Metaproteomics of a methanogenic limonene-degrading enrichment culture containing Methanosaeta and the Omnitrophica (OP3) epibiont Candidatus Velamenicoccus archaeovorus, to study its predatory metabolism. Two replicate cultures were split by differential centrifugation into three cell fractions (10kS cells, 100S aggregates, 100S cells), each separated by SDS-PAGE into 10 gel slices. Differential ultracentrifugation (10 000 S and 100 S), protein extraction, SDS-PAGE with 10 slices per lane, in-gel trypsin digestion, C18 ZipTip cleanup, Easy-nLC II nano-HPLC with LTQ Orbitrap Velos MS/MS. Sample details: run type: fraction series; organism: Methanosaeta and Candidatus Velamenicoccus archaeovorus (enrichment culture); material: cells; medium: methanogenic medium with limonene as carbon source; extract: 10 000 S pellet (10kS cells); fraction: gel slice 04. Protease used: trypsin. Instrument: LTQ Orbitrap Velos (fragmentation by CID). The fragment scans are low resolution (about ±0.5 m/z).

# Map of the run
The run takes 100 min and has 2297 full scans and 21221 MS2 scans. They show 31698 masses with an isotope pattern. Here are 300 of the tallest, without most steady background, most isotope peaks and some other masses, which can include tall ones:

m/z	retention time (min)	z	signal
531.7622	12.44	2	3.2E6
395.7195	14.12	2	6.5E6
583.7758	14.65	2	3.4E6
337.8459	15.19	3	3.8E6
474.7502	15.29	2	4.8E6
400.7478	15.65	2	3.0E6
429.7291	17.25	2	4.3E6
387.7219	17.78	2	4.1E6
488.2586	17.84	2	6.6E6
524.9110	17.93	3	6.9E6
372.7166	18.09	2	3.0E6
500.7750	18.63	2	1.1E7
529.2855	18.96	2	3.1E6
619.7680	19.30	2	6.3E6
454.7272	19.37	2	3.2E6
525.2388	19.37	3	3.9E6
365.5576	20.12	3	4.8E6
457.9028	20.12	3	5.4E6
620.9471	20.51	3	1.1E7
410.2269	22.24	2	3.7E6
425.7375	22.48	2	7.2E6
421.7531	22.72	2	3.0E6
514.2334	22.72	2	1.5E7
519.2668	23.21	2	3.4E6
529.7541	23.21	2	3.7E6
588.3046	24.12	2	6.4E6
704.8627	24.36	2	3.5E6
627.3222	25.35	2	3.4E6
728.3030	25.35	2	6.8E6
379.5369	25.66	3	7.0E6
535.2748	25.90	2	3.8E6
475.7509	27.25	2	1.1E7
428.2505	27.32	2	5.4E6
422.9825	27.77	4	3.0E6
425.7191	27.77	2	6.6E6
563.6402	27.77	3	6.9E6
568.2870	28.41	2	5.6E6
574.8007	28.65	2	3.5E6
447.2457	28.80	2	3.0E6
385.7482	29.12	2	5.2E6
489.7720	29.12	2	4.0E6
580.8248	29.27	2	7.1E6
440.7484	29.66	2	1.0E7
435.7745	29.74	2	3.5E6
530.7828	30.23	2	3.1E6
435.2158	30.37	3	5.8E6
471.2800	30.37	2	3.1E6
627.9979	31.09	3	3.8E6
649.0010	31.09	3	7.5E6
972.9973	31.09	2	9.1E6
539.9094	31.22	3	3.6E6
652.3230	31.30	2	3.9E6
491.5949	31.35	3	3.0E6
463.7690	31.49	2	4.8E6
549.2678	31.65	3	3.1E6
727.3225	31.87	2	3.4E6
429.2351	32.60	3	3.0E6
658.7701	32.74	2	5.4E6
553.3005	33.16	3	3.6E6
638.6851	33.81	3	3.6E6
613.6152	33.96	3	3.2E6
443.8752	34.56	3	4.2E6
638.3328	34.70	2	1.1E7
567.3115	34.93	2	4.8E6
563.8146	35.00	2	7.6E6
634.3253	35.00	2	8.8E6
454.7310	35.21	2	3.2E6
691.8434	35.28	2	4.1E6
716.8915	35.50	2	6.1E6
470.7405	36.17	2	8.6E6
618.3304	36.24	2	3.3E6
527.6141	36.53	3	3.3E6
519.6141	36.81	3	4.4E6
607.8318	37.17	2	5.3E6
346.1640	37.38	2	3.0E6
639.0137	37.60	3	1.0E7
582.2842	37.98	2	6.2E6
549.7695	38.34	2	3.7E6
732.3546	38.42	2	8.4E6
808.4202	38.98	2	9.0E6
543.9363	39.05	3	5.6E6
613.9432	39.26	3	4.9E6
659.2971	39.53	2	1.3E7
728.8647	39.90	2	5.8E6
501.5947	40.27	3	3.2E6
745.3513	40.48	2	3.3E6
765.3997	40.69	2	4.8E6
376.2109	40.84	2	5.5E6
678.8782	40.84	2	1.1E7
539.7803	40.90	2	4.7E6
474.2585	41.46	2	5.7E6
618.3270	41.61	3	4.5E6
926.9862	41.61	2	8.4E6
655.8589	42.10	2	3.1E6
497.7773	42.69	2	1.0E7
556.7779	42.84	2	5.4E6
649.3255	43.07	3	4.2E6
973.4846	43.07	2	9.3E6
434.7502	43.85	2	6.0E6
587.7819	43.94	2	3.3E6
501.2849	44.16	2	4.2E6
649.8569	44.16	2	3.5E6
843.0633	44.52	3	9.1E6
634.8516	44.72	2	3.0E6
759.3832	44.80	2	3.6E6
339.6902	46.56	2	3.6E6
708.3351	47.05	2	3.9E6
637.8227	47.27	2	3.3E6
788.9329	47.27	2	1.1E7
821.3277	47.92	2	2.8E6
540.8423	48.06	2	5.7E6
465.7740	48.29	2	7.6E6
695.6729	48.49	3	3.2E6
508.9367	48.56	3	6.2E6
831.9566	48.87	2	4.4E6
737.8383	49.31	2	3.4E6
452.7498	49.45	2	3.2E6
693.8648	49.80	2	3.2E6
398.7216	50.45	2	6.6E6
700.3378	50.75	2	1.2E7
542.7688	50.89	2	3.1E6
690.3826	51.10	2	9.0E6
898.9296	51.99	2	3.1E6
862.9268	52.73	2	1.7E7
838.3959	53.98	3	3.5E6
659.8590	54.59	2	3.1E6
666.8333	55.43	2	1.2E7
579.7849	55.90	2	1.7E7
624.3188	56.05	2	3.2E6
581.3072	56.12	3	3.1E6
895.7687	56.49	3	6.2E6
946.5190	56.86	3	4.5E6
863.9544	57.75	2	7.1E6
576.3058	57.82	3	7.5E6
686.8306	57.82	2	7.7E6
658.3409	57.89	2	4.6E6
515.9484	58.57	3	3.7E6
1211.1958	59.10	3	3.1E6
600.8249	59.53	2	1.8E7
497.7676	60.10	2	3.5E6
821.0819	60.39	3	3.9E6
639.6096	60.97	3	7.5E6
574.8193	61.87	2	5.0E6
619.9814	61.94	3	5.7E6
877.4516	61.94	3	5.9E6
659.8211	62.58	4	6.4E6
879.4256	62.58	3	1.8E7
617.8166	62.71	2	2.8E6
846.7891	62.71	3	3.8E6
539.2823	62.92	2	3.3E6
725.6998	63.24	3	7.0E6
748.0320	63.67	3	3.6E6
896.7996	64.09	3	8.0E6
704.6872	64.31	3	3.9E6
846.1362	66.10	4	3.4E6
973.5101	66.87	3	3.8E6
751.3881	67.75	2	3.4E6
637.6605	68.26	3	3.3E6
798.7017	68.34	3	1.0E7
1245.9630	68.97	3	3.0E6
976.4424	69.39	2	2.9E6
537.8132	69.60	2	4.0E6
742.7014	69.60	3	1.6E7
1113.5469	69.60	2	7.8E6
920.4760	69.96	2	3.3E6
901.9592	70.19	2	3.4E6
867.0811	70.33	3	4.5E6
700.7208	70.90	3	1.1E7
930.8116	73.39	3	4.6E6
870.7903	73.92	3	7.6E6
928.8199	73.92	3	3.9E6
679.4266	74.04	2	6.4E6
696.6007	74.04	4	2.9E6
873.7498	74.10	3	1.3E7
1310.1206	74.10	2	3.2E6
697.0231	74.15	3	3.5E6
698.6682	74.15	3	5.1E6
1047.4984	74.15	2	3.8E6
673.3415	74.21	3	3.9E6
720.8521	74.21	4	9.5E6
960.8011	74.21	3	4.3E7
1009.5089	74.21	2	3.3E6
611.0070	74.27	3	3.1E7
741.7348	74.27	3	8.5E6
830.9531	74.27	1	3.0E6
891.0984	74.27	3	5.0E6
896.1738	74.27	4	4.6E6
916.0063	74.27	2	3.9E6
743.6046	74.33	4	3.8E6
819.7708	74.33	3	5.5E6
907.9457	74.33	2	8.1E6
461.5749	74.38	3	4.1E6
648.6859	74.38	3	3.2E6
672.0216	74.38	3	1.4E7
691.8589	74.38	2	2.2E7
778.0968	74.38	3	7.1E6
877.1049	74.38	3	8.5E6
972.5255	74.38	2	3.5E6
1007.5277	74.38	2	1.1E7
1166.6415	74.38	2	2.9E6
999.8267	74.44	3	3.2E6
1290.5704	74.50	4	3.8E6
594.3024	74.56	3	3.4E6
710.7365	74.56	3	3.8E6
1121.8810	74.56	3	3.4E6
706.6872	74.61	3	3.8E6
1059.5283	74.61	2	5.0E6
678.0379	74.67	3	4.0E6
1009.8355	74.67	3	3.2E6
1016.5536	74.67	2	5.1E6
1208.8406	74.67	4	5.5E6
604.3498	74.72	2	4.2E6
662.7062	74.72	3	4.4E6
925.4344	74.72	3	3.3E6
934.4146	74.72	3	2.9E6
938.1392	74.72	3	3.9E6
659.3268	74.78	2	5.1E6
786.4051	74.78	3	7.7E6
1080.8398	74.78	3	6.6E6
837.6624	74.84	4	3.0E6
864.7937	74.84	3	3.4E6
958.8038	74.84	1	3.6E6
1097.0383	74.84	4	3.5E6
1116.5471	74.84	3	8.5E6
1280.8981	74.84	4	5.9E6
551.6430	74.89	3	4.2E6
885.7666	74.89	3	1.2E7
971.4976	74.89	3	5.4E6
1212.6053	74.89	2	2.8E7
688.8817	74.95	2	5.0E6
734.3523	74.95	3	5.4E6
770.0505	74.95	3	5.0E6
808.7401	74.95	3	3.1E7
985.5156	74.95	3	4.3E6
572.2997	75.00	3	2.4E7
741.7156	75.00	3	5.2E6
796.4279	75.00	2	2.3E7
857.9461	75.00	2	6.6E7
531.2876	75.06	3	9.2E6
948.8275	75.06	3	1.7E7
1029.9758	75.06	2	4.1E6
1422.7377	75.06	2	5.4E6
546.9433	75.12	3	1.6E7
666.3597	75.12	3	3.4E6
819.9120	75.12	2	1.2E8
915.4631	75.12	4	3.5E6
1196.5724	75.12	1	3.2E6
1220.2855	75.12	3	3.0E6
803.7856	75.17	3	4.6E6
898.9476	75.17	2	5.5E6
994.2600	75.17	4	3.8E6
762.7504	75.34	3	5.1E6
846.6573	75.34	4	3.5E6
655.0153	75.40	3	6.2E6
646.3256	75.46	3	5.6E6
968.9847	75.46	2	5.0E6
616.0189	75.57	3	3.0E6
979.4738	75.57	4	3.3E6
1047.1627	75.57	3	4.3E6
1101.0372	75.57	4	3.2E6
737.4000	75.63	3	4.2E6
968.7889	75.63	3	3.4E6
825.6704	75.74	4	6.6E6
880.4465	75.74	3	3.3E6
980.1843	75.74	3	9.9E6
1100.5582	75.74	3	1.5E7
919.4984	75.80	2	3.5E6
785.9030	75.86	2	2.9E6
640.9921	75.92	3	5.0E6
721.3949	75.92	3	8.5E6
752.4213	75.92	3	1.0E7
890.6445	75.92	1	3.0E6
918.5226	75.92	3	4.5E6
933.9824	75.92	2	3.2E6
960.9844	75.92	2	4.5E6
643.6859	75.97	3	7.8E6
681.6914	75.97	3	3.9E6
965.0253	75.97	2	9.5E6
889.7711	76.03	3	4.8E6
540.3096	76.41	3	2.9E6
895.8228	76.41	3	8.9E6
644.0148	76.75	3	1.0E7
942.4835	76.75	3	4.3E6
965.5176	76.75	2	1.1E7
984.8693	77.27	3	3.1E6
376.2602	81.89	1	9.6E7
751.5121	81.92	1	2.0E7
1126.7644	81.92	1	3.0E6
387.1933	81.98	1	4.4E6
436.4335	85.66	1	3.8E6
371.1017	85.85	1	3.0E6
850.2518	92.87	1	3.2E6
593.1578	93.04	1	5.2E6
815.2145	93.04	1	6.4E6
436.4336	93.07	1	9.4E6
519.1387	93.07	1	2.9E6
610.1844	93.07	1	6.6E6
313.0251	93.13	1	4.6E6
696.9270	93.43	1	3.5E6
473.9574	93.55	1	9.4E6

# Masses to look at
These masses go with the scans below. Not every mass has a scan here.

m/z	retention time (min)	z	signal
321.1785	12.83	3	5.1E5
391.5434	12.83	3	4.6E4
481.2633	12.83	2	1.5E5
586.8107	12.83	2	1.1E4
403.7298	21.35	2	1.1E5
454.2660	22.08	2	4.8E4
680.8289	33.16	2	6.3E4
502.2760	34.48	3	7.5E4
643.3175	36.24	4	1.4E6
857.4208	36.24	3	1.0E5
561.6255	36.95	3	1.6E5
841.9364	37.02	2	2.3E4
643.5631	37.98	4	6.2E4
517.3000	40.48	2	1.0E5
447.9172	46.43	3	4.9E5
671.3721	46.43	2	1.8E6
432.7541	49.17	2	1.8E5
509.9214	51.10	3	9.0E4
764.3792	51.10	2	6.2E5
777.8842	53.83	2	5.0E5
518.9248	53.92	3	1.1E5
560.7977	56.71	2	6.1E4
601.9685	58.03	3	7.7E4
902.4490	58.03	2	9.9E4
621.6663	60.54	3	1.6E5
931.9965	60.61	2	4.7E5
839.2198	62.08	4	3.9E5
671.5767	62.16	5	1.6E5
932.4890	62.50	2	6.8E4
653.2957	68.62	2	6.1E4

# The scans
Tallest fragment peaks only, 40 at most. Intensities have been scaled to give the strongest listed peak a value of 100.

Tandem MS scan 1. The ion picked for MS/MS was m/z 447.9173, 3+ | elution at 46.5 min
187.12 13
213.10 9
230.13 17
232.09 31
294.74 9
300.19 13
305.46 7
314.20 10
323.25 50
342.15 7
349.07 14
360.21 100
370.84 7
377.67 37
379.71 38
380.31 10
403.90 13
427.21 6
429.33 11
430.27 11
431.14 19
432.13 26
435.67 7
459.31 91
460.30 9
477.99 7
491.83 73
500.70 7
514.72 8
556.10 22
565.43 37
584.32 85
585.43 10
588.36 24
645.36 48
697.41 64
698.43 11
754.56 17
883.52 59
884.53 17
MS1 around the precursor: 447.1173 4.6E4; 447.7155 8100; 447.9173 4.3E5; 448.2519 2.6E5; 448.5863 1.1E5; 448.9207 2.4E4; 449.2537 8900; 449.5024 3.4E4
Labelled peaks: {"b2": 213.10, "y4²⁺": 230.13, "y2": 232.09, "y5²⁺": 294.74, "a3 or y6-H2O²⁺": 314.20, "y6²⁺": 323.25, "b6²⁺": 349.07, "y3": 360.21, "y7-H2O²⁺": 370.84, "b7²⁺": 377.67, "y7²⁺": 379.71, "y4": 459.31, "y4 iso1": 460.30, "b9²⁺": 491.83, "y9²⁺": 500.70, "b10²⁺": 556.10, "y10²⁺": 565.43, "b5 or b11²⁺": 584.32, "y5": 588.36, "y6": 645.36, "b6": 697.41, "b6 iso1": 698.43, "b7": 754.56, "b8": 883.52, "b8 iso1": 884.53}
Peptide call: IVEIEIGEVQGR
Confidence: firm, 99%
Other contenders: nothing close

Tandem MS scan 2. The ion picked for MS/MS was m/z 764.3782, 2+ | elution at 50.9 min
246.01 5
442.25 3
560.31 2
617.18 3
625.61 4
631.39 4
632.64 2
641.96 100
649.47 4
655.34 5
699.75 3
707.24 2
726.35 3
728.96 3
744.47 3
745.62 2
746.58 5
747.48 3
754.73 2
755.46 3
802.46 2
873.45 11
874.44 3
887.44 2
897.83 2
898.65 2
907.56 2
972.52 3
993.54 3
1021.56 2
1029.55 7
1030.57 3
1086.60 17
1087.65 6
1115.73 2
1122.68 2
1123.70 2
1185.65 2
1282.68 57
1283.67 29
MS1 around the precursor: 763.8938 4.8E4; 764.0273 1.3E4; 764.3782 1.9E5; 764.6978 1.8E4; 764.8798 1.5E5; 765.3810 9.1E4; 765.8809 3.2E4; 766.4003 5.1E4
Labelled peaks: {"b2": 246.01, "b4": 442.25, "y12²⁺": 641.96, "b7": 655.34, "y6": 726.35, "y13²⁺": 728.96, "p-H2O²⁺": 755.46, "b8": 802.46, "y7": 873.45, "y7 iso1": 874.44, "y8": 972.52, "y9": 1029.55, "y9 iso1": 1030.57, "y10": 1086.60, "y10 iso1": 1087.65, "y11": 1185.65, "y12": 1282.68, "y12 iso1": 1283.67}
Peptide call: AC(pam)PVGGVFTYDSLK
Confidence: firm, 99%
Other contenders: nothing close

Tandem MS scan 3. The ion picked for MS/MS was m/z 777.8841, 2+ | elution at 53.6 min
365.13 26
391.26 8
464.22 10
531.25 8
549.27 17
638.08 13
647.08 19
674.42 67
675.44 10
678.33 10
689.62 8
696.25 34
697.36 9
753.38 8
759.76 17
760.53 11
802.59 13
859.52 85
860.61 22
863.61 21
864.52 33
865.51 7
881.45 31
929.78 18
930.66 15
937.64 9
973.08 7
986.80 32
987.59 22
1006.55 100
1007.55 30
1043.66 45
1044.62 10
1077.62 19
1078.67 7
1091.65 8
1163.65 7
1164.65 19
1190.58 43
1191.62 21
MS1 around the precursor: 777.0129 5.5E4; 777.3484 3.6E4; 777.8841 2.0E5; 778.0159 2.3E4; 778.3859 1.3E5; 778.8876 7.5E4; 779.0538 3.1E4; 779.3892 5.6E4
Labelled peaks: {"y3": 365.13, "b3": 391.26, "y4": 464.22, "b5-H2O": 531.25, "b5": 549.27, "y12-H2O²⁺": 638.08, "y12²⁺": 647.08, "y6": 674.42, "y6 iso1": 675.44, "b6-H2O": 678.33, "b6": 696.25, "b6 iso1": 697.36, "b7": 753.38, "y7": 802.59, "y8": 859.52, "y8 iso1": 860.61, "b8": 881.45, "y9": 1006.55, "y9 iso1": 1007.55, "y10": 1077.62, "y10 iso1": 1078.67, "b10": 1091.65, "y11": 1164.65, "b11": 1190.58, "b11 iso1": 1191.62}
Peptide call: FDQSAFGQPIVSMK
Confidence: firm, 99%
Other contenders: nothing close

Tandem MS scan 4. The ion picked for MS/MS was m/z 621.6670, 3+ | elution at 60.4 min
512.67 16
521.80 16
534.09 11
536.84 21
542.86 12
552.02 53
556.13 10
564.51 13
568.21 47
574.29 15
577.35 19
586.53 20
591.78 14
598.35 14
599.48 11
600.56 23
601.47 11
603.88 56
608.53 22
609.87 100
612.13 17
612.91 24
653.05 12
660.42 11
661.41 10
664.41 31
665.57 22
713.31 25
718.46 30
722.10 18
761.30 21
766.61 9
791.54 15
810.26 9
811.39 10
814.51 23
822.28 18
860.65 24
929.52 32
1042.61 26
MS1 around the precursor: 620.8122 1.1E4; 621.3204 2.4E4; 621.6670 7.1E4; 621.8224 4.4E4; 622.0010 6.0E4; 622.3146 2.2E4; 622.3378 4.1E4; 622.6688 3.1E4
Labelled peaks: {"y10²⁺": 552.02, "y11²⁺": 608.53, "y6": 718.46, "y13²⁺": 722.10, "b7": 761.30, "y15²⁺": 822.28}
Peptide call: GYSLINLPSTVTQNDLK
Confidence: good, 90%
Other contenders: nothing close

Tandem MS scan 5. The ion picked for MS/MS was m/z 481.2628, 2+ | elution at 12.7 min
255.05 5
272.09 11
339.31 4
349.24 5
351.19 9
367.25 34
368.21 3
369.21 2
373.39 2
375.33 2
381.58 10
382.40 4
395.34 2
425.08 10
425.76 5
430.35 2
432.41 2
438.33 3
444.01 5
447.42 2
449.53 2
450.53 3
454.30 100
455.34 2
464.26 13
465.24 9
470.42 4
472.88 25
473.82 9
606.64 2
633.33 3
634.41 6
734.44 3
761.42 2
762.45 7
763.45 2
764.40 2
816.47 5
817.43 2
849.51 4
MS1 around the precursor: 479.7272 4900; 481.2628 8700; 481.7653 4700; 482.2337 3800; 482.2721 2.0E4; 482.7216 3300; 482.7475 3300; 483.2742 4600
Labelled peaks: {"b6²⁺": 351.19, "y3": 375.33, "y6²⁺": 381.58, "y7²⁺": 425.08, "y5": 633.33, "y6": 761.42}
Peptide call: LSKEEIDK
Confidence: good, 90%
Other contenders: nothing close

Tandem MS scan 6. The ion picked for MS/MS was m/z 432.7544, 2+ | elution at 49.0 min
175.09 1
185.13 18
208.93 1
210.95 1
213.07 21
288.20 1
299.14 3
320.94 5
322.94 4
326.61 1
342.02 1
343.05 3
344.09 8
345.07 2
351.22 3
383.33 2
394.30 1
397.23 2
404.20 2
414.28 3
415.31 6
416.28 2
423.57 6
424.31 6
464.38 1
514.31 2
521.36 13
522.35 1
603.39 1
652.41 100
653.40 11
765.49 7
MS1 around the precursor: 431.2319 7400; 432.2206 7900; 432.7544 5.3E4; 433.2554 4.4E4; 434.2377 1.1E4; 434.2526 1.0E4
Labelled peaks: {"a2": 185.13, "b2": 213.07, "b3": 344.09, "y3": 351.22, "b5": 514.31, "y5": 521.36, "y5 iso1": 522.35, "y6": 652.41, "y6 iso1": 653.40, "y7": 765.49}
Peptide call: VLMGLGFK
Confidence: firm, 99%
Other contenders: nothing close

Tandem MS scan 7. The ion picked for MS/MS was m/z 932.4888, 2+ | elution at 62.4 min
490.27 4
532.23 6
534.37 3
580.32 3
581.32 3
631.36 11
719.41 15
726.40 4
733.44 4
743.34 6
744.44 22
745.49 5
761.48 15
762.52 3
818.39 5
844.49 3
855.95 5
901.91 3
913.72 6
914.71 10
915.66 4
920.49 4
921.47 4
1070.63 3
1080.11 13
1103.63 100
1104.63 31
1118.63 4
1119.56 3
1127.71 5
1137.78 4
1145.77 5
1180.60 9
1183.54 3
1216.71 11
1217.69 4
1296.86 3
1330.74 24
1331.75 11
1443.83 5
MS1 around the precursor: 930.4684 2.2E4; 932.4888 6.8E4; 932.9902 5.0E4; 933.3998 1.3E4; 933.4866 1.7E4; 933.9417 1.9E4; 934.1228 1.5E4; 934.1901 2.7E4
Labelled peaks: {"y4": 490.27, "b5": 534.37, "b6-NH3": 631.36, "y6": 719.41, "a7": 733.44, "b7-H2O": 743.34, "b7-NH3": 744.44, "b7-NH3 iso1": 745.49, "b7": 761.48, "b7 iso1": 762.52, "y7": 818.39, "y10": 1103.63, "y10 iso1": 1104.63, "b11-H2O": 1127.71, "b11": 1145.77, "y11": 1216.71, "y11 iso1": 1217.69, "y12": 1330.74, "y12 iso1": 1331.75, "y13": 1443.83}
Peptide call: GYSLINLPSTVTQN(deam)DLK
Confidence: good, 85%
Other contenders: nothing close

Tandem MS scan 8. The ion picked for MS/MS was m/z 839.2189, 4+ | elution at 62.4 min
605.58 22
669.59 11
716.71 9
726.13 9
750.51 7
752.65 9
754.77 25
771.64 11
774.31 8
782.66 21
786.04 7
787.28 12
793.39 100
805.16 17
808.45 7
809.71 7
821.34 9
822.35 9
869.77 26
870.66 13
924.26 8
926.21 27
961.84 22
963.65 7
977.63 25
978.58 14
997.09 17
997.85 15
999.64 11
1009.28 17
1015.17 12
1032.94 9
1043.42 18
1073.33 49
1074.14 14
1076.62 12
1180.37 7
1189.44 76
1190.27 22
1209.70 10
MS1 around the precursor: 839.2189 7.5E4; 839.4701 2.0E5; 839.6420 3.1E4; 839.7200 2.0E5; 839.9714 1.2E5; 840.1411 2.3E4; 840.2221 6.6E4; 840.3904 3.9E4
Labelled peaks: {"y11²⁺": 605.58, "y12²⁺": 669.59, "y13²⁺": 726.13, "b17²⁺": 752.65, "y7": 771.64, "b25³⁺": 786.04, "y23³⁺": 793.39, "y15²⁺": 805.16, "y16²⁺": 869.77, "b20²⁺": 924.26, "y17²⁺": 926.21, "y18²⁺": 961.84, "y29³⁺": 963.65, "b11": 977.63, "b11 iso1": 978.58, "y19²⁺": 997.09, "y9": 999.64, "b22²⁺": 1009.28, "y20²⁺": 1032.94, "b23²⁺": 1073.33, "y23-H2O²⁺": 1180.37, "y23²⁺": 1189.44, "y11": 1209.70}
Peptide call: VKPAAPAAAAEPESAAALETGLKPLEVDVPITVK
Confidence: good, 90%
Other contenders: nothing close

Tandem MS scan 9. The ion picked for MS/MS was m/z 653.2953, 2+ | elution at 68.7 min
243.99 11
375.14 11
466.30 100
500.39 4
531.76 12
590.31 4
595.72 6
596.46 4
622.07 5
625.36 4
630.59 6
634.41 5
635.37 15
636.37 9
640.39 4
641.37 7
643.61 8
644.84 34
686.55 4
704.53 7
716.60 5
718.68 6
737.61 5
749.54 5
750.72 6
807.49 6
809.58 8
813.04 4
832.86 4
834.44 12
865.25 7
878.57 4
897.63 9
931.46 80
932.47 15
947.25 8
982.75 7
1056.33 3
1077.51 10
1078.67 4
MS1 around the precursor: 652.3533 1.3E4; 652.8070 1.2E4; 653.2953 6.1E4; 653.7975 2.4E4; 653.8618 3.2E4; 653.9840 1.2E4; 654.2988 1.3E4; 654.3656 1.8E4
Labelled peaks: {"b2": 243.99, "b3": 375.14, "y7²⁺": 466.30, "y8²⁺": 531.76, "y4": 590.31, "y6": 834.44, "y7": 931.46, "y7 iso1": 932.47}
Peptide call: WGMPPFNWDR
Confidence: firm, 99%
Other contenders: nothing close

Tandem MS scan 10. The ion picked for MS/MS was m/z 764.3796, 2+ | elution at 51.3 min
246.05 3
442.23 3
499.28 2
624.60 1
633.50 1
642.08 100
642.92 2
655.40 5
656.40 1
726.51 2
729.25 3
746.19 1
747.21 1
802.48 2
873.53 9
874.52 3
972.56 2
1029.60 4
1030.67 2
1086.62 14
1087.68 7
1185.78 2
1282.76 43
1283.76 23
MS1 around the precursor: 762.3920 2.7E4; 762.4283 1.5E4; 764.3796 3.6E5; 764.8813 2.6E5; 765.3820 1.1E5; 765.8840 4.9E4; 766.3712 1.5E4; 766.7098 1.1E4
The same precursor as scan 2 and at about the same time. Recurring here: that scan's y6, y7, y8, y9, y10, y12, y12²⁺ and y13²⁺.
Labelled peaks: {"b2": 246.05, "b4": 442.23, "b5": 499.28, "y12²⁺": 642.08, "b7": 655.40, "b7 iso1": 656.40, "y6": 726.51, "y13²⁺": 729.25, "b8": 802.48, "y7": 873.53, "y7 iso1": 874.52, "y8": 972.56, "y9": 1029.60, "y9 iso1": 1030.67, "y10": 1086.62, "y10 iso1": 1087.68, "y12": 1282.76, "y12 iso1": 1283.76}
Peptide call: AC(pam)PVGGVFTYDSLK
Confidence: firm, 99%
Other contenders: nothing close

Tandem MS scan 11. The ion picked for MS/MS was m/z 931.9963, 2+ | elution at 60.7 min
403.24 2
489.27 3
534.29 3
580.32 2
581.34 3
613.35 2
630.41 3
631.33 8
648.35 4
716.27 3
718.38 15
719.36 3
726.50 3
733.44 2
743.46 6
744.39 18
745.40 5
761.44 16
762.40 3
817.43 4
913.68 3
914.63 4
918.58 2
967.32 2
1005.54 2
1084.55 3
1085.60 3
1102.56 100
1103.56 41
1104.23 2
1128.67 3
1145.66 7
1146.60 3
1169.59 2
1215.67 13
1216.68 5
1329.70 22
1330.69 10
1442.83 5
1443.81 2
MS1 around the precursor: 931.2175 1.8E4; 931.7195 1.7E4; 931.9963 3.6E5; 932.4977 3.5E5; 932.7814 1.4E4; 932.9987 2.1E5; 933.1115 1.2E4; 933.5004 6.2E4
Against scan 7, the neutral mass is about 0.98 Da lighter. The peaks in common include that scan's b5, b7 and b11.
Labelled peaks: {"b4-H2O": 403.24, "y4": 489.27, "b5": 534.29, "b6-H2O": 630.41, "b6-NH3": 631.33, "b6": 648.35, "y6": 718.38, "y6 iso1": 719.36, "a7": 733.44, "b7-H2O": 743.46, "b7-NH3": 744.39, "b7-NH3 iso1": 745.40, "b7": 761.44, "b7 iso1": 762.40, "y7": 817.43, "y8": 918.58, "y9": 1005.54, "y10-H2O": 1084.55, "y10": 1102.56, "y10 iso1": 1103.56, "b11-NH3": 1128.67, "b11": 1145.66, "b11 iso1": 1146.60, "y11": 1215.67, "y11 iso1": 1216.68, "y12": 1329.70, "y12 iso1": 1330.69, "y13": 1442.83, "y13 iso1": 1443.81}
Peptide call: GYSLINLPSTVTQNDLK
Confidence: firm, 98%
Other contenders: nothing close

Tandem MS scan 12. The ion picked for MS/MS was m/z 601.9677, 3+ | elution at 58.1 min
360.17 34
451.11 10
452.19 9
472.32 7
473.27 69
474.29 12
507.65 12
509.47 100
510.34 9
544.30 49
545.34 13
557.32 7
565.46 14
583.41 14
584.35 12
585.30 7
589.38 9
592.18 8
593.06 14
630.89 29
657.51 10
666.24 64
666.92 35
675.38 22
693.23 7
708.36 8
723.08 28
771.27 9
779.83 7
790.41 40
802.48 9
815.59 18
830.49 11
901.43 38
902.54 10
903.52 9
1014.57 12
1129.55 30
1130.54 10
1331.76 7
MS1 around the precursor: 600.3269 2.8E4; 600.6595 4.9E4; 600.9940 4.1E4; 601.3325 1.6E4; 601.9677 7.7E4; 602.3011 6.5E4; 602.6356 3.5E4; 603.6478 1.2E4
Labelled peaks: {"y3": 360.17, "b10²⁺": 451.11, "y4": 473.27, "y4 iso1": 474.29, "b11²⁺": 507.65, "y5": 544.30, "y5 iso1": 545.34, "b12²⁺": 565.46, "b13²⁺": 630.89, "b14-H2O²⁺": 657.51, "b14²⁺": 666.24, "y6": 675.38, "b15²⁺": 723.08, "b16²⁺": 779.83, "y7": 790.41, "y16²⁺": 802.48, "b17²⁺": 815.59, "b9": 830.49, "b10": 901.43, "b10 iso1": 902.54, "y8": 903.52, "b11": 1014.57, "b12": 1129.55, "b12 iso1": 1130.54, "b14": 1331.76}
Peptide call: ISGVGTDEAAIDMALNAR
Confidence: good, 90%
Other contenders: nothing close

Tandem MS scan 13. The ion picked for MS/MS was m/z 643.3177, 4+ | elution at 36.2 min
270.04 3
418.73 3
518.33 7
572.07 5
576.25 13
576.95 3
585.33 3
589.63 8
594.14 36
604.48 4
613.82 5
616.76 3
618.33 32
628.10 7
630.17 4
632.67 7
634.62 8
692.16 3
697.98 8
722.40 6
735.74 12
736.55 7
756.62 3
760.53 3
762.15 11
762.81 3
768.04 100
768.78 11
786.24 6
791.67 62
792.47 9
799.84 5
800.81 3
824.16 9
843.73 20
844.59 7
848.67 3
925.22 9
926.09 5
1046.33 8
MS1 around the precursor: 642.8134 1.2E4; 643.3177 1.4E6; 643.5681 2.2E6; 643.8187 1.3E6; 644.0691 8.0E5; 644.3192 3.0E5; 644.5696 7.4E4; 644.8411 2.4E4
Labelled peaks: {"b3": 270.04, "y4": 518.33, "b6-H2O": 576.25, "b11-H2O²⁺": 585.33, "b6 or b11²⁺": 594.14, "y17³⁺": 697.98, "b7": 722.40, "y12²⁺ or y18³⁺": 735.74, "y6": 760.53, "y19-H2O³⁺ or y19-NH3³⁺": 762.15, "y19³⁺": 768.04, "y20³⁺": 791.67, "y21³⁺": 824.16, "y14²⁺": 843.73, "b15²⁺": 848.67, "y15²⁺": 925.22, "y17²⁺": 1046.33}
Peptide call: TPAPINQYSQSEHNKDLETLER
Confidence: firm, 99%
Other contenders: nothing close

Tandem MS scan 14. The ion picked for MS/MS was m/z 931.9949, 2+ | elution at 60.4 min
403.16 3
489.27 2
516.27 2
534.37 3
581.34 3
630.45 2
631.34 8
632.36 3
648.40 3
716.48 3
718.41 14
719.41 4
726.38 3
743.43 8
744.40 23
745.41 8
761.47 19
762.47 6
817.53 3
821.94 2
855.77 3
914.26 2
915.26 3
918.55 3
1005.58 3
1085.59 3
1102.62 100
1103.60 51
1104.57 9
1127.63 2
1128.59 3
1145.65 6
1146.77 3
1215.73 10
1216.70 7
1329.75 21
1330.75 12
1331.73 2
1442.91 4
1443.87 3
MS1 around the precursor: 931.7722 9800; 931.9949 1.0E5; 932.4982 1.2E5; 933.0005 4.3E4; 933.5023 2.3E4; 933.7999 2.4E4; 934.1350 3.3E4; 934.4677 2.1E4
Same precursor as scan 11 and at about the same time. The peaks in common include that scan's y6, y7, y8, y9, y10, y11, y12 and y13.
Labelled peaks: {"b4-H2O": 403.16, "y4": 489.27, "b5-H2O": 516.27, "b5": 534.37, "b6-H2O": 630.45, "b6-NH3": 631.34, "b6-NH3 iso1": 632.36, "b6": 648.40, "y6": 718.41, "y6 iso1": 719.41, "b7-H2O": 743.43, "b7-NH3": 744.40, "b7-NH3 iso1": 745.41, "b7": 761.47, "b7 iso1": 762.47, "y7": 817.53, "y15²⁺": 821.94, "y8": 918.55, "y9": 1005.58, "y10-NH3": 1085.59, "y10": 1102.62, "y10 iso1": 1103.60, "b11-H2O": 1127.63, "b11-NH3": 1128.59, "b11": 1145.65, "b11 iso1": 1146.77, "y11": 1215.73, "y11 iso1": 1216.70, "y12": 1329.75, "y12 iso1": 1330.75, "y13": 1442.91, "y13 iso1": 1443.87}
Peptide call: GYSLINLPSTVTQNDLK
Confidence: firm, 98%
Other contenders: nothing close

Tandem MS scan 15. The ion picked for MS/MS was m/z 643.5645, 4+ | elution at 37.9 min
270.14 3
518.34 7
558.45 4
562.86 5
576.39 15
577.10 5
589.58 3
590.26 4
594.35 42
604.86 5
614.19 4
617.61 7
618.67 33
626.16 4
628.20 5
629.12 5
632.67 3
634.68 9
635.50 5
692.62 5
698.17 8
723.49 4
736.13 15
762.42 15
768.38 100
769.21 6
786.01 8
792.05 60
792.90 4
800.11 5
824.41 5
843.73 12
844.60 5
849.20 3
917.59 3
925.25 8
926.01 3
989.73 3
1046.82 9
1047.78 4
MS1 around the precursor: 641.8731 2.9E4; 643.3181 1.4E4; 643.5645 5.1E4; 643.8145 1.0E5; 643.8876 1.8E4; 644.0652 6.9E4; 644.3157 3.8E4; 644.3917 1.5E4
Against scan 13, this peptide measures about 0.99 Da heavier. Recurring here: that scan's b3, y4, y14²⁺, y17²⁺, y19³⁺ and y20³⁺.
Labelled peaks: {"b3": 270.14, "y4": 518.34, "b6-H2O": 576.39, "b6 or b11²⁺": 594.35, "y18³⁺ or y12²⁺": 736.13, "y19-H2O³⁺ or y19-NH3³⁺": 762.42, "y19³⁺": 768.38, "y20³⁺": 792.05, "y14²⁺": 843.73, "b15²⁺": 849.20, "y16²⁺": 989.73, "y17²⁺": 1046.82}
Peptide call: TPAPINQYSQSEHN(deam)KDLETLER
Confidence: tentative, 60%
Other contenders: TPAPIN(deam)QYSQSEHNKDLETLER, speculative, 15%; TPAPINQ(deam)YSQSEHNKDLETLER, speculative, 10%; TPAPINQYSQ(deam)SEHNKDLETLER, speculative, 5%
The site of the modification is ambiguous.

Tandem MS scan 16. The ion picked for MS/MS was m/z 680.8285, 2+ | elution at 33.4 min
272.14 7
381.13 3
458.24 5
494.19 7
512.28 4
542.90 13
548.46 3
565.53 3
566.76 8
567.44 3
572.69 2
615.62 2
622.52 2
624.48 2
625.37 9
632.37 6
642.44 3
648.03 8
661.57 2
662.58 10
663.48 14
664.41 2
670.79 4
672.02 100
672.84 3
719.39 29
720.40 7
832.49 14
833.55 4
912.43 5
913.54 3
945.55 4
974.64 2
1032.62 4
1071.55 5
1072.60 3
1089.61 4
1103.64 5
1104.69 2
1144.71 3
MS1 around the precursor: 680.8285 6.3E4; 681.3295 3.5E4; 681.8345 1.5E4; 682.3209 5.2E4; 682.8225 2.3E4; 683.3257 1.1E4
Labelled peaks: {"y2": 272.14, "y4": 458.24, "b5-NH3": 512.28, "b6-H2O": 624.48, "b6-NH3": 625.37, "y5": 632.37, "b6": 642.44, "p-H2O²⁺": 672.02, "y6": 719.39, "y6 iso1": 720.40, "y7": 832.49, "y7 iso1": 833.55, "y8": 945.55, "y9": 1032.62, "b10-H2O": 1071.55, "b10": 1089.61, "y10": 1103.64, "y10 iso1": 1104.69}
Peptide call: QEASLLSC(pam)GEPR
Confidence: firm, 99%
Other contenders: nothing close

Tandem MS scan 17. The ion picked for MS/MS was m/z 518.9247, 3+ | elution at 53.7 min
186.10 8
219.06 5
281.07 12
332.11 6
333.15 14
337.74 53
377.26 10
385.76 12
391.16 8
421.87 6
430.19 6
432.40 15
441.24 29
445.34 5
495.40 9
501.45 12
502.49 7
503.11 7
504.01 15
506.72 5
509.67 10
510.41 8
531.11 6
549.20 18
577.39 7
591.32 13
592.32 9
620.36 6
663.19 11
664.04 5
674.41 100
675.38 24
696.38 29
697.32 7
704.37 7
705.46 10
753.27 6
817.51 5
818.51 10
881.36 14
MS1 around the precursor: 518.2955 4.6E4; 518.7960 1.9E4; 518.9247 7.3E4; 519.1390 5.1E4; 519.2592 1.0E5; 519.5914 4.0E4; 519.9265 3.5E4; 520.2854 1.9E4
Same neutral mass as scan 3, in a different charge state and at about the same time. Recurring here: scan 3's b3, b5, b6, b7, b8 and y6.
Labelled peaks: {"y6²⁺": 337.74, "b7²⁺": 377.26, "b3": 391.16, "y8²⁺": 430.19, "b8-H2O²⁺": 432.40, "b8²⁺": 441.24, "y9²⁺": 504.01, "b5": 549.20, "y5": 577.39, "y6": 674.41, "y6 iso1": 675.38, "b6": 696.38, "b6 iso1": 697.32, "y13²⁺": 704.37, "b7": 753.27, "b8": 881.36}
Peptide call: FDQSAFGQPIVSMK
Confidence: firm, 99%
Other contenders: nothing close

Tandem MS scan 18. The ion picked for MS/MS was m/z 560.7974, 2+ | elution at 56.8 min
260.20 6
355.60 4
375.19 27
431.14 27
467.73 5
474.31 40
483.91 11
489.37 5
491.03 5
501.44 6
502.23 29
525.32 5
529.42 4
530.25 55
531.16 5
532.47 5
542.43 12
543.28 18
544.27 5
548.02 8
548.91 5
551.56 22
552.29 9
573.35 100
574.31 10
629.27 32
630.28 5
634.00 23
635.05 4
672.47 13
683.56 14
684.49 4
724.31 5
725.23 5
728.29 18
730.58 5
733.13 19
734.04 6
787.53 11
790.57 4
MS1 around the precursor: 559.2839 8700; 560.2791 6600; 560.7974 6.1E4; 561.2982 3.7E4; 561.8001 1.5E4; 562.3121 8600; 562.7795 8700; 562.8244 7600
Labelled peaks: {"y2": 260.20, "y3": 375.19, "b4-H2O": 431.14, "y8²⁺": 467.73, "y4": 474.31, "b5-H2O": 530.25, "b5-H2O iso1": 531.16, "y5": 573.35, "y5 iso1": 574.31, "b6-H2O": 629.27, "b6-H2O iso1": 630.28, "y6": 672.47, "b7-H2O": 728.29, "y7": 787.53}
Peptide call: EGFDVVVDLK
Confidence: firm, 99%
Other contenders: nothing close

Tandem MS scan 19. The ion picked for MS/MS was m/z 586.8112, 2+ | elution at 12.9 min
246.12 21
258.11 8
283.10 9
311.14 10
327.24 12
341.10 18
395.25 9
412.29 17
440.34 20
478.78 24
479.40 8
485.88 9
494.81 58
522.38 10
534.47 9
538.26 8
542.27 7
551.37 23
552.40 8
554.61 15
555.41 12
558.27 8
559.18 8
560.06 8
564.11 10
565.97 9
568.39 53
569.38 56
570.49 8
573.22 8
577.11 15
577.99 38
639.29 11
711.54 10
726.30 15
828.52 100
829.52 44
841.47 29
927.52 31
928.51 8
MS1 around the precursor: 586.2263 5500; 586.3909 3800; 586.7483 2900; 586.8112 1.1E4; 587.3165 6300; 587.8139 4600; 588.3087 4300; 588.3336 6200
Labelled peaks: {"y2": 246.12, "b3-H2O": 327.24, "y8²⁺": 478.78, "b5-NH3": 538.26, "p-H2O²⁺": 577.99, "y7": 828.52, "y7 iso1": 829.52, "b8": 927.52, "b8 iso1": 928.51}
Peptide call: SEKPIEQDVK
Confidence: good, 90%
Other contenders: nothing close

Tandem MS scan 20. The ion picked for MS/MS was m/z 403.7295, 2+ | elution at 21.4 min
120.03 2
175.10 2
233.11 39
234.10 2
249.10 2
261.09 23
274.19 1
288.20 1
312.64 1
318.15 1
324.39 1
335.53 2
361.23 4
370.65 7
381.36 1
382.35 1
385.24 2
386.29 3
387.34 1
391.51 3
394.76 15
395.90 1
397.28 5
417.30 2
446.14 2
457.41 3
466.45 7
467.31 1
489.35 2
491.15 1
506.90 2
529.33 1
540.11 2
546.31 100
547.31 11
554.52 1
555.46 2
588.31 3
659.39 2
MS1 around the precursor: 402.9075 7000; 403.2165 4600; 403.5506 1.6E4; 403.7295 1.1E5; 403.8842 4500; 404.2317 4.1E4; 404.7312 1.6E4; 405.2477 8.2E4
Labelled peaks: {"a2": 233.11, "b2": 261.09, "y3": 361.23, "p-H2O²⁺": 394.76, "y4": 489.35, "y5": 546.31, "y5 iso1": 547.31, "y6": 659.39}
Peptide call: FIGQSVR
Confidence: firm, 99%
Other contenders: nothing close

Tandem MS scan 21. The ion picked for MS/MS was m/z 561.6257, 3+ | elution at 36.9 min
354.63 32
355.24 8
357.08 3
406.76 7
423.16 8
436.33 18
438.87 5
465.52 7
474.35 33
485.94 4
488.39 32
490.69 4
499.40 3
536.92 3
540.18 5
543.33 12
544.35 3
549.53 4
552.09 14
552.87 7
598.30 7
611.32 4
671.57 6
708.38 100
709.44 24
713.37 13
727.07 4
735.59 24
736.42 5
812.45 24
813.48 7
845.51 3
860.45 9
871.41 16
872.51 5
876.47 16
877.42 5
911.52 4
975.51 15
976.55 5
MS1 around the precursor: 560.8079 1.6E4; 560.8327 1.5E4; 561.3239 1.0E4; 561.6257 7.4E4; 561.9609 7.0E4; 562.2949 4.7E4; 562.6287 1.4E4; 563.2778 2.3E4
Labelled peaks: {"y6²⁺": 354.63, "b8²⁺": 406.76, "y7²⁺": 436.33, "y8²⁺": 485.94, "b9²⁺": 488.39, "b5": 499.40, "b10²⁺": 536.92, "y4": 540.18, "y9²⁺": 543.33, "b6": 598.30, "y5": 611.32, "y6": 708.38, "y6 iso1": 709.44, "b7": 713.37, "b8": 812.45, "b8 iso1": 813.48, "y7": 871.41, "y7 iso1": 872.51, "b9": 975.51, "b9 iso1": 976.55}
Peptide call: VKGDVVDVYPAYTEK
Confidence: firm, 99%
Other contenders: nothing close

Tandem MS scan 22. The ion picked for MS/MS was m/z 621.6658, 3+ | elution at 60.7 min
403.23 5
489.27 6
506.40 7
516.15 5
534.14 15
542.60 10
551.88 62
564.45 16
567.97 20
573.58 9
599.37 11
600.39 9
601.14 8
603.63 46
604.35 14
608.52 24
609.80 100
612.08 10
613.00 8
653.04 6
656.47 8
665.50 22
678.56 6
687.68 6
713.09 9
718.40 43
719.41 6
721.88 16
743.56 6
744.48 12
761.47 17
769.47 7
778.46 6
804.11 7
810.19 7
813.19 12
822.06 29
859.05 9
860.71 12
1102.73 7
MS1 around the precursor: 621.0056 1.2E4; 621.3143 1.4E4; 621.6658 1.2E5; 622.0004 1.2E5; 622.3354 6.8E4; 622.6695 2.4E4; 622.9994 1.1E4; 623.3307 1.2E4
The same neutral mass as scan 14, at another charge and at about the same time. Shared peaks include scan 14's b5, b7, y4, y6, y10 and y15²⁺.
Labelled peaks: {"b4-H2O": 403.23, "y4": 489.27, "a5": 506.40, "b5": 534.14, "y10²⁺": 551.88, "b11-H2O²⁺": 564.45, "b11²⁺": 573.58, "y5-H2O or y11-H2O²⁺": 599.37, "y11²⁺": 608.52, "y12-H2O²⁺": 656.47, "y12²⁺": 665.50, "y13-H2O²⁺": 713.09, "y6": 718.40, "y6 iso1": 719.41, "y13²⁺": 721.88, "b7-H2O": 743.56, "b7-NH3": 744.48, "b7": 761.47, "y14-H2O²⁺": 769.47, "y14²⁺": 778.46, "y15-H2O²⁺": 813.19, "y15²⁺": 822.06, "b16²⁺": 859.05, "y10": 1102.73}
Peptide call: GYSLINLPSTVTQNDLK
Confidence: firm, 99%
Other contenders: nothing close

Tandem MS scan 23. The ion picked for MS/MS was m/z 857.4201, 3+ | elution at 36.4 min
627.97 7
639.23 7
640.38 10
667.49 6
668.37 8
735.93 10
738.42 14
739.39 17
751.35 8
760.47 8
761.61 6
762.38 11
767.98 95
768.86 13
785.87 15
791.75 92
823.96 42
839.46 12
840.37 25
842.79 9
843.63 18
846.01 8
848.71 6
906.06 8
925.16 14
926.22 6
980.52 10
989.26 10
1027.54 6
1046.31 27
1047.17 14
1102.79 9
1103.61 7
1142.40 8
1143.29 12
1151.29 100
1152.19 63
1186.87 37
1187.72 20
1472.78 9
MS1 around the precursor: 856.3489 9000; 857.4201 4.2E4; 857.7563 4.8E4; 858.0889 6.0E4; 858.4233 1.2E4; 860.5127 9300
The same neutral mass as scan 13, in a different charge state and at about the same time. The peaks in common include scan 13's b15²⁺, y6, y14²⁺, y15²⁺, y17²⁺, y19³⁺, y20³⁺ and y21³⁺.
Labelled peaks: {"y10²⁺": 627.97, "y12²⁺": 735.93, "y6": 760.47, "y19³⁺": 767.98, "y20³⁺": 791.75, "y21³⁺": 823.96, "b15-H2O²⁺": 839.46, "y14²⁺": 843.63, "b15²⁺": 848.71, "b16²⁺": 906.06, "y15²⁺": 925.16, "y16²⁺": 989.26, "y17²⁺": 1046.31, "y18²⁺": 1102.79, "y19²⁺": 1151.29, "y20²⁺": 1186.87}
Peptide call: TPAPINQYSQSEHNKDLETLER
Confidence: firm, 99%
Other contenders: nothing close

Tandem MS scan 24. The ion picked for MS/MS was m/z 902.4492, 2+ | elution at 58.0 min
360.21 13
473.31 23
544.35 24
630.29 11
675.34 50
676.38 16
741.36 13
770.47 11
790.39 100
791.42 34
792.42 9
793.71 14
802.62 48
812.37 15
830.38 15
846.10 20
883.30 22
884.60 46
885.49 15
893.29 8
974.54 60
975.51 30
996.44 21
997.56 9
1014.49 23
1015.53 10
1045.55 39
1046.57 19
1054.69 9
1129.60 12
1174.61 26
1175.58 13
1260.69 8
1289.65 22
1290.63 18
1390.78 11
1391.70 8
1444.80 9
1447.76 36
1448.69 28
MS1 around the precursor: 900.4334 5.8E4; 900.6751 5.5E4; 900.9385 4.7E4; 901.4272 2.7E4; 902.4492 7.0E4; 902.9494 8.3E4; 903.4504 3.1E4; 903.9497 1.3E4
The same neutral mass as scan 12, in a different charge state and at about the same time. Shared peaks include scan 12's b11, b12, y3, y4, y5, y6, y7 and y16²⁺.
Labelled peaks: {"y3": 360.21, "y4": 473.31, "y5": 544.35, "b7": 630.29, "y6": 675.34, "y6 iso1": 676.38, "b8-H2O": 741.36, "y7": 790.39, "y7 iso1": 791.42, "y16²⁺": 802.62, "b9-H2O": 812.37, "b9": 830.38, "y17²⁺": 846.10, "p-H2O²⁺": 893.29, "y9": 974.54, "y9 iso1": 975.51, "b11-H2O": 996.44, "b11-H2O iso1": 997.56, "b11": 1014.49, "b11 iso1": 1015.53, "y10": 1045.55, "y10 iso1": 1046.57, "b12": 1129.60, "y11": 1174.61, "y11 iso1": 1175.58, "b13": 1260.69, "y12": 1289.65, "y12 iso1": 1290.63, "y13": 1390.78, "y13 iso1": 1391.70, "b15": 1444.80, "y14": 1447.76, "y14 iso1": 1448.69}
Peptide call: ISGVGTDEAAIDMALNAR
Confidence: firm, 99%
Other contenders: nothing close

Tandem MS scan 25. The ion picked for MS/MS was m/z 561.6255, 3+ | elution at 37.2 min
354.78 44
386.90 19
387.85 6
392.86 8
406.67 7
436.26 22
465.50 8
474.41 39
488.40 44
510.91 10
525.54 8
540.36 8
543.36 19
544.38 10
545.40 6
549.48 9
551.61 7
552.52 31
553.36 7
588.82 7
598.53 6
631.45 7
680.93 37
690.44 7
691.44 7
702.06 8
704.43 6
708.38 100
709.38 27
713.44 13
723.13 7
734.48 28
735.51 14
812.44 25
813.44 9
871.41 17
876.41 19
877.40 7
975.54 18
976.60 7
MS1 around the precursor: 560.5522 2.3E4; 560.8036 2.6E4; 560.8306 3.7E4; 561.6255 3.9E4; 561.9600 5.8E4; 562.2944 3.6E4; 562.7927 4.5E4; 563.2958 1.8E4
Same precursor as scan 21 and at about the same time. Recurring here: that scan's b9, b9²⁺, y4, y6, y6²⁺, y7, y7²⁺ and y9²⁺.
Labelled peaks: {"y6²⁺": 354.78, "b8²⁺": 406.67, "y7²⁺": 436.26, "b9²⁺": 488.40, "y4": 540.36, "y9²⁺": 543.36, "y6-H2O": 690.44, "b13²⁺": 704.43, "y6": 708.38, "y6 iso1": 709.38, "b7": 713.44, "b8": 812.44, "b8 iso1": 813.44, "y7": 871.41, "b9": 975.54, "b9 iso1": 976.60}
Peptide call: VKGDVVDVYPAYTEK
Confidence: good, 90%
Other contenders: nothing close

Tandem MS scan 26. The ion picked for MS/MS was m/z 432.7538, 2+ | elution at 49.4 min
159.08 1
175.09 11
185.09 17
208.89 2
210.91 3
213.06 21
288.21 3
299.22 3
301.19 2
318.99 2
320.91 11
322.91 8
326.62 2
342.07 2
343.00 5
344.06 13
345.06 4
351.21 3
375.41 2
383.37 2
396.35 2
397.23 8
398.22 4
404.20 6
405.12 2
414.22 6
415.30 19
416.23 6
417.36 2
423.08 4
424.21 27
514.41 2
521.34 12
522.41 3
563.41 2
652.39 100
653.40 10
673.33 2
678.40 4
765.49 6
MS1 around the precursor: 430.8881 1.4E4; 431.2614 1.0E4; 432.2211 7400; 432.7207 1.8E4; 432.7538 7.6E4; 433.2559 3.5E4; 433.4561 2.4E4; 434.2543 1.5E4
Same precursor as scan 6 and at about the same time. Recurring here: that scan's b2, b3, b5, y3, y5, y6 and y7.
Labelled peaks: {"a2": 185.09, "b2": 213.06, "b3": 344.06, "y3": 351.21, "b5": 514.41, "y5": 521.34, "y5 iso1": 522.41, "y6": 652.39, "y6 iso1": 653.40, "y7": 765.49}
Peptide call: VLMGLGFK
Confidence: good, 95%
Other contenders: nothing close

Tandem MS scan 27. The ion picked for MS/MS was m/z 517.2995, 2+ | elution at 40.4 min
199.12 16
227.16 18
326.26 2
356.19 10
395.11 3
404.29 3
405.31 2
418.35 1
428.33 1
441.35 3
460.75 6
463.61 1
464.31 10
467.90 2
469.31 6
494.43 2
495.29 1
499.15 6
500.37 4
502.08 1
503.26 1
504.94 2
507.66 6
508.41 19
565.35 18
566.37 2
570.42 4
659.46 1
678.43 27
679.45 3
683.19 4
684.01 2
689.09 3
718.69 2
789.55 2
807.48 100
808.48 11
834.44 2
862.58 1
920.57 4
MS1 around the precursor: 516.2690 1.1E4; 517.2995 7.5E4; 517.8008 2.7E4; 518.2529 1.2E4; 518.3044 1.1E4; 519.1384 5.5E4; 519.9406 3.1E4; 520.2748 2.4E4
Labelled peaks: {"a2": 199.12, "b2": 227.16, "b3": 356.19, "y7²⁺": 404.29, "a4": 441.35, "y8²⁺": 460.75, "y4": 464.31, "b4": 469.31, "p-H2O²⁺": 508.41, "y5": 565.35, "y5 iso1": 566.37, "b5": 570.42, "y6": 678.43, "y6 iso1": 679.45, "y7-H2O": 789.55, "y7": 807.48, "y7 iso1": 808.48, "y8": 920.57}
Peptide call: LLEITPGYK
Confidence: firm, 99%
Other contenders: nothing close

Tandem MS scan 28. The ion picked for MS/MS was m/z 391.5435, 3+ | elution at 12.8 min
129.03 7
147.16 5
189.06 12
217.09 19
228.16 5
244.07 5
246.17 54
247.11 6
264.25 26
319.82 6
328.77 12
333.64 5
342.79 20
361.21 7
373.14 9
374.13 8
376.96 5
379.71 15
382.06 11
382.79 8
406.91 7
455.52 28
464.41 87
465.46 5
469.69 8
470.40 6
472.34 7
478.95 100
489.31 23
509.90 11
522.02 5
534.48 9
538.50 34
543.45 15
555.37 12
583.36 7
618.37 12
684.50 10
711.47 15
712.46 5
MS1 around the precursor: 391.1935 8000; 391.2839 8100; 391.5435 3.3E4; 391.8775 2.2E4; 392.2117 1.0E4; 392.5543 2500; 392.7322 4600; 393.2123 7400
Labelled peaks: {"y1": 147.16, "a2": 189.06, "b2": 217.09, "y2-H2O": 228.16, "y2": 246.17, "b6²⁺": 342.79, "y3": 361.21, "b7²⁺": 406.91, "b8²⁺": 464.41, "y4-NH3": 472.34, "y8²⁺": 478.95, "y4": 489.31, "y9-H2O²⁺": 534.48, "y9²⁺": 543.45, "b5": 555.37, "y5": 618.37, "b6": 684.50}
Peptide call: SEKPIEQDVK
Confidence: firm, 99%
Other contenders: nothing close

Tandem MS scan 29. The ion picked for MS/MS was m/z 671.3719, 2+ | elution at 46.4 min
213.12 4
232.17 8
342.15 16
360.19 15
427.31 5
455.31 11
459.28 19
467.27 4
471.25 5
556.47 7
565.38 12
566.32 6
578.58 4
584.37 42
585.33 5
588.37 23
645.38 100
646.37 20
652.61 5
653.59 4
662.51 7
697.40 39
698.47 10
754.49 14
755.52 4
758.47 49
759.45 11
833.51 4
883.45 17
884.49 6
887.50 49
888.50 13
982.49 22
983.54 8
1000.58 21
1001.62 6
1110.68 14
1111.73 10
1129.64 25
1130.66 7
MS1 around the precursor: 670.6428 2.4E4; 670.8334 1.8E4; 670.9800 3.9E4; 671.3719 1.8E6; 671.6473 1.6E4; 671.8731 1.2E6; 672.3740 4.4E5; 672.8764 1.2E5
Same neutral mass as scan 1, at another charge and at about the same time. Shared peaks include scan 1's b7, b8, y2, y3, y4, y5, y6 and y10²⁺.
Labelled peaks: {"b2": 213.12, "y2": 232.17, "b3": 342.15, "y3": 360.19, "a4": 427.31, "b4": 455.31, "y4": 459.28, "y10²⁺": 565.38, "b5": 584.37, "b5 iso1": 585.33, "y5": 588.37, "y6": 645.38, "y6 iso1": 646.37, "p-H2O²⁺": 662.51, "b6": 697.40, "b6 iso1": 698.47, "b7": 754.49, "b7 iso1": 755.52, "y7": 758.47, "y7 iso1": 759.45, "b8": 883.45, "b8 iso1": 884.49, "y8": 887.50, "y8 iso1": 888.50, "b9": 982.49, "y9": 1000.58, "y9 iso1": 1001.62, "b10": 1110.68, "b10 iso1": 1111.73, "y10": 1129.64, "y10 iso1": 1130.66}
Peptide call: IVEIEIGEVQGR
Confidence: firm, 99%
Other contenders: nothing close

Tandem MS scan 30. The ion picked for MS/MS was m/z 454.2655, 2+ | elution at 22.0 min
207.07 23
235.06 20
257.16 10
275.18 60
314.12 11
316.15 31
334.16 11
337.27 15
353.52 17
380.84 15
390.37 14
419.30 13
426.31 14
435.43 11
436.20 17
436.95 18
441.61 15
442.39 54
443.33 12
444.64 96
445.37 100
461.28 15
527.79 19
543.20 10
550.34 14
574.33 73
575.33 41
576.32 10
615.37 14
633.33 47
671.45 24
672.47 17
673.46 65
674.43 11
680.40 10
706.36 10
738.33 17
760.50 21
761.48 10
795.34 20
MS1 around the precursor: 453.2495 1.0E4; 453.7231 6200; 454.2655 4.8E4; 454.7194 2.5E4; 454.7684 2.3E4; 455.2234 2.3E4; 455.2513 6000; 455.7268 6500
Labelled peaks: {"a2": 207.07, "b2": 235.06, "y2-H2O": 257.16, "y2": 275.18, "b3-H2O": 316.15, "b3": 334.16, "y6²⁺": 337.27, "y7²⁺": 380.84, "y3": 390.37, "a4": 419.30, "p-H2O²⁺": 445.37, "y4": 461.28, "y5": 574.33, "b6-H2O": 615.37, "b6": 633.33, "y6": 673.46, "y6 iso1": 674.43, "y7": 760.50}
Peptide call: FSVLADKK
Confidence: firm, 99%
Other contenders: nothing close

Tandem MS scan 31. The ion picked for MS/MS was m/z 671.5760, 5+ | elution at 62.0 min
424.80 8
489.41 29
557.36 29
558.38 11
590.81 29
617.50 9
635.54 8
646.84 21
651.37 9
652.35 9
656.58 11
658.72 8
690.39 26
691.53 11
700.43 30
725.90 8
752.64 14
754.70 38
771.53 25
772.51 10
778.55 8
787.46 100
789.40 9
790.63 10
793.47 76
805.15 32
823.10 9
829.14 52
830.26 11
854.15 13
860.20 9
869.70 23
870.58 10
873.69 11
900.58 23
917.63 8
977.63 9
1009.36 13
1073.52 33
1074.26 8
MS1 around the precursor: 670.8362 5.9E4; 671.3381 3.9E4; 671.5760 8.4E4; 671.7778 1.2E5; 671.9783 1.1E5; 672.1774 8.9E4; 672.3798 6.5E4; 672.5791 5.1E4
Same neutral mass as scan 8, at another charge and at about the same time. Recurring here: scan 8's b11, b17²⁺, b22²⁺, b23²⁺, y7, y15²⁺, y16²⁺ and y23³⁺.
Labelled peaks: {"b10²⁺": 424.80, "b11²⁺": 489.41, "y5": 557.36, "y5 iso1": 558.38, "b7-H2O": 617.50, "b7": 635.54, "y6": 656.58, "b17²⁺": 752.64, "y14²⁺": 754.70, "y7": 771.53, "y7 iso1": 772.51, "y23³⁺": 793.47, "y15²⁺": 805.15, "b26³⁺": 829.14, "y25³⁺": 860.20, "y16²⁺": 869.70, "b19²⁺": 873.69, "b11": 977.63, "b22²⁺": 1009.36, "b23²⁺": 1073.52}
Peptide call: VKPAAPAAAAEPESAAALETGLKPLEVDVPITVK
Confidence: good, 90%
Other contenders: nothing close

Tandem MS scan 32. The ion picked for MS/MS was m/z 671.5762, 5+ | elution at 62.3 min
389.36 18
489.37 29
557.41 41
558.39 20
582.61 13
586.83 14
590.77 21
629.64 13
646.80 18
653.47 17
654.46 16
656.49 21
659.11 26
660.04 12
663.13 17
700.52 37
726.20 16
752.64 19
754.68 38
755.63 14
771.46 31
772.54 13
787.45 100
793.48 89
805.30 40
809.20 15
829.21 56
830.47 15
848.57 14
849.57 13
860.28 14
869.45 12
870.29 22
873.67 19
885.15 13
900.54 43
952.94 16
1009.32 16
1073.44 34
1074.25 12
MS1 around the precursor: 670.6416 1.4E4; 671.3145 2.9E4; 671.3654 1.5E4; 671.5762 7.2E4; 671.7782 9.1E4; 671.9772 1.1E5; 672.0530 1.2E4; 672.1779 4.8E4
The same precursor as scan 31 and at about the same time. Recurring here: scan 31's b23²⁺, b26³⁺, y5, y6, y7, y14²⁺, y15²⁺ and y23³⁺.
Labelled peaks: {"b9²⁺": 389.36, "b11²⁺": 489.37, "y5": 557.41, "y5 iso1": 558.39, "y6": 656.49, "y13²⁺": 726.20, "b17²⁺": 752.64, "y14²⁺": 754.68, "y7": 771.46, "y7 iso1": 772.54, "y23³⁺": 793.48, "y15²⁺": 805.30, "b18²⁺": 809.20, "b26³⁺": 829.21, "b10-H2O or y24-H2O³⁺": 830.47, "b10": 848.57, "b19²⁺": 873.67, "b28³⁺": 900.54, "b22²⁺": 1009.32, "b23²⁺": 1073.44}
Peptide call: VKPAAPAAAAEPESAAALETGLKPLEVDVPITVK
Confidence: good, 90%
Other contenders: nothing close

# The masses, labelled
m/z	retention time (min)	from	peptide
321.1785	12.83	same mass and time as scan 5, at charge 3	LSKEEIDK
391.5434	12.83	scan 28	SEKPIEQDVK
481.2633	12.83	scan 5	LSKEEIDK
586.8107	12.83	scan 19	SEKPIEQDVK
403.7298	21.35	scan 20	FIGQSVR
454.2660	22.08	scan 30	FSVLADKK
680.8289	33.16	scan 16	QEASLLSC(pam)GEPR
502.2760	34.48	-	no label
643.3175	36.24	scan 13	TPAPINQYSQSEHNKDLETLER
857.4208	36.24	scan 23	TPAPINQYSQSEHNKDLETLER
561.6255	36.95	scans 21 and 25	VKGDVVDVYPAYTEK
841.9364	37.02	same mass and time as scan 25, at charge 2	VKGDVVDVYPAYTEK
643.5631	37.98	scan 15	TPAPINQYSQSEHN(deam)KDLETLER (site uncertain)
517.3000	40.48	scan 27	LLEITPGYK
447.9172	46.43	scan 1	IVEIEIGEVQGR
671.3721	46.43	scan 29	IVEIEIGEVQGR
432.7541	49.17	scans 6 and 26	VLMGLGFK
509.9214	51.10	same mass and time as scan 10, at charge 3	AC(pam)PVGGVFTYDSLK
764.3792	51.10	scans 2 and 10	AC(pam)PVGGVFTYDSLK
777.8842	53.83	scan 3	FDQSAFGQPIVSMK
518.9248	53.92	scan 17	FDQSAFGQPIVSMK
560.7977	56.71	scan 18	EGFDVVVDLK
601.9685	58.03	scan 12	ISGVGTDEAAIDMALNAR
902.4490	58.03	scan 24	ISGVGTDEAAIDMALNAR
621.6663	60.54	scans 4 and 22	GYSLINLPSTVTQNDLK
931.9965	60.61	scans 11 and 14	GYSLINLPSTVTQNDLK
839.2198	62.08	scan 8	VKPAAPAAAAEPESAAALETGLKPLEVDVPITVK
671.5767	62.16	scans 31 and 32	VKPAAPAAAAEPESAAALETGLKPLEVDVPITVK
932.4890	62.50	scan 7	GYSLINLPSTVTQN(deam)DLK
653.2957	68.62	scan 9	WGMPPFNWDR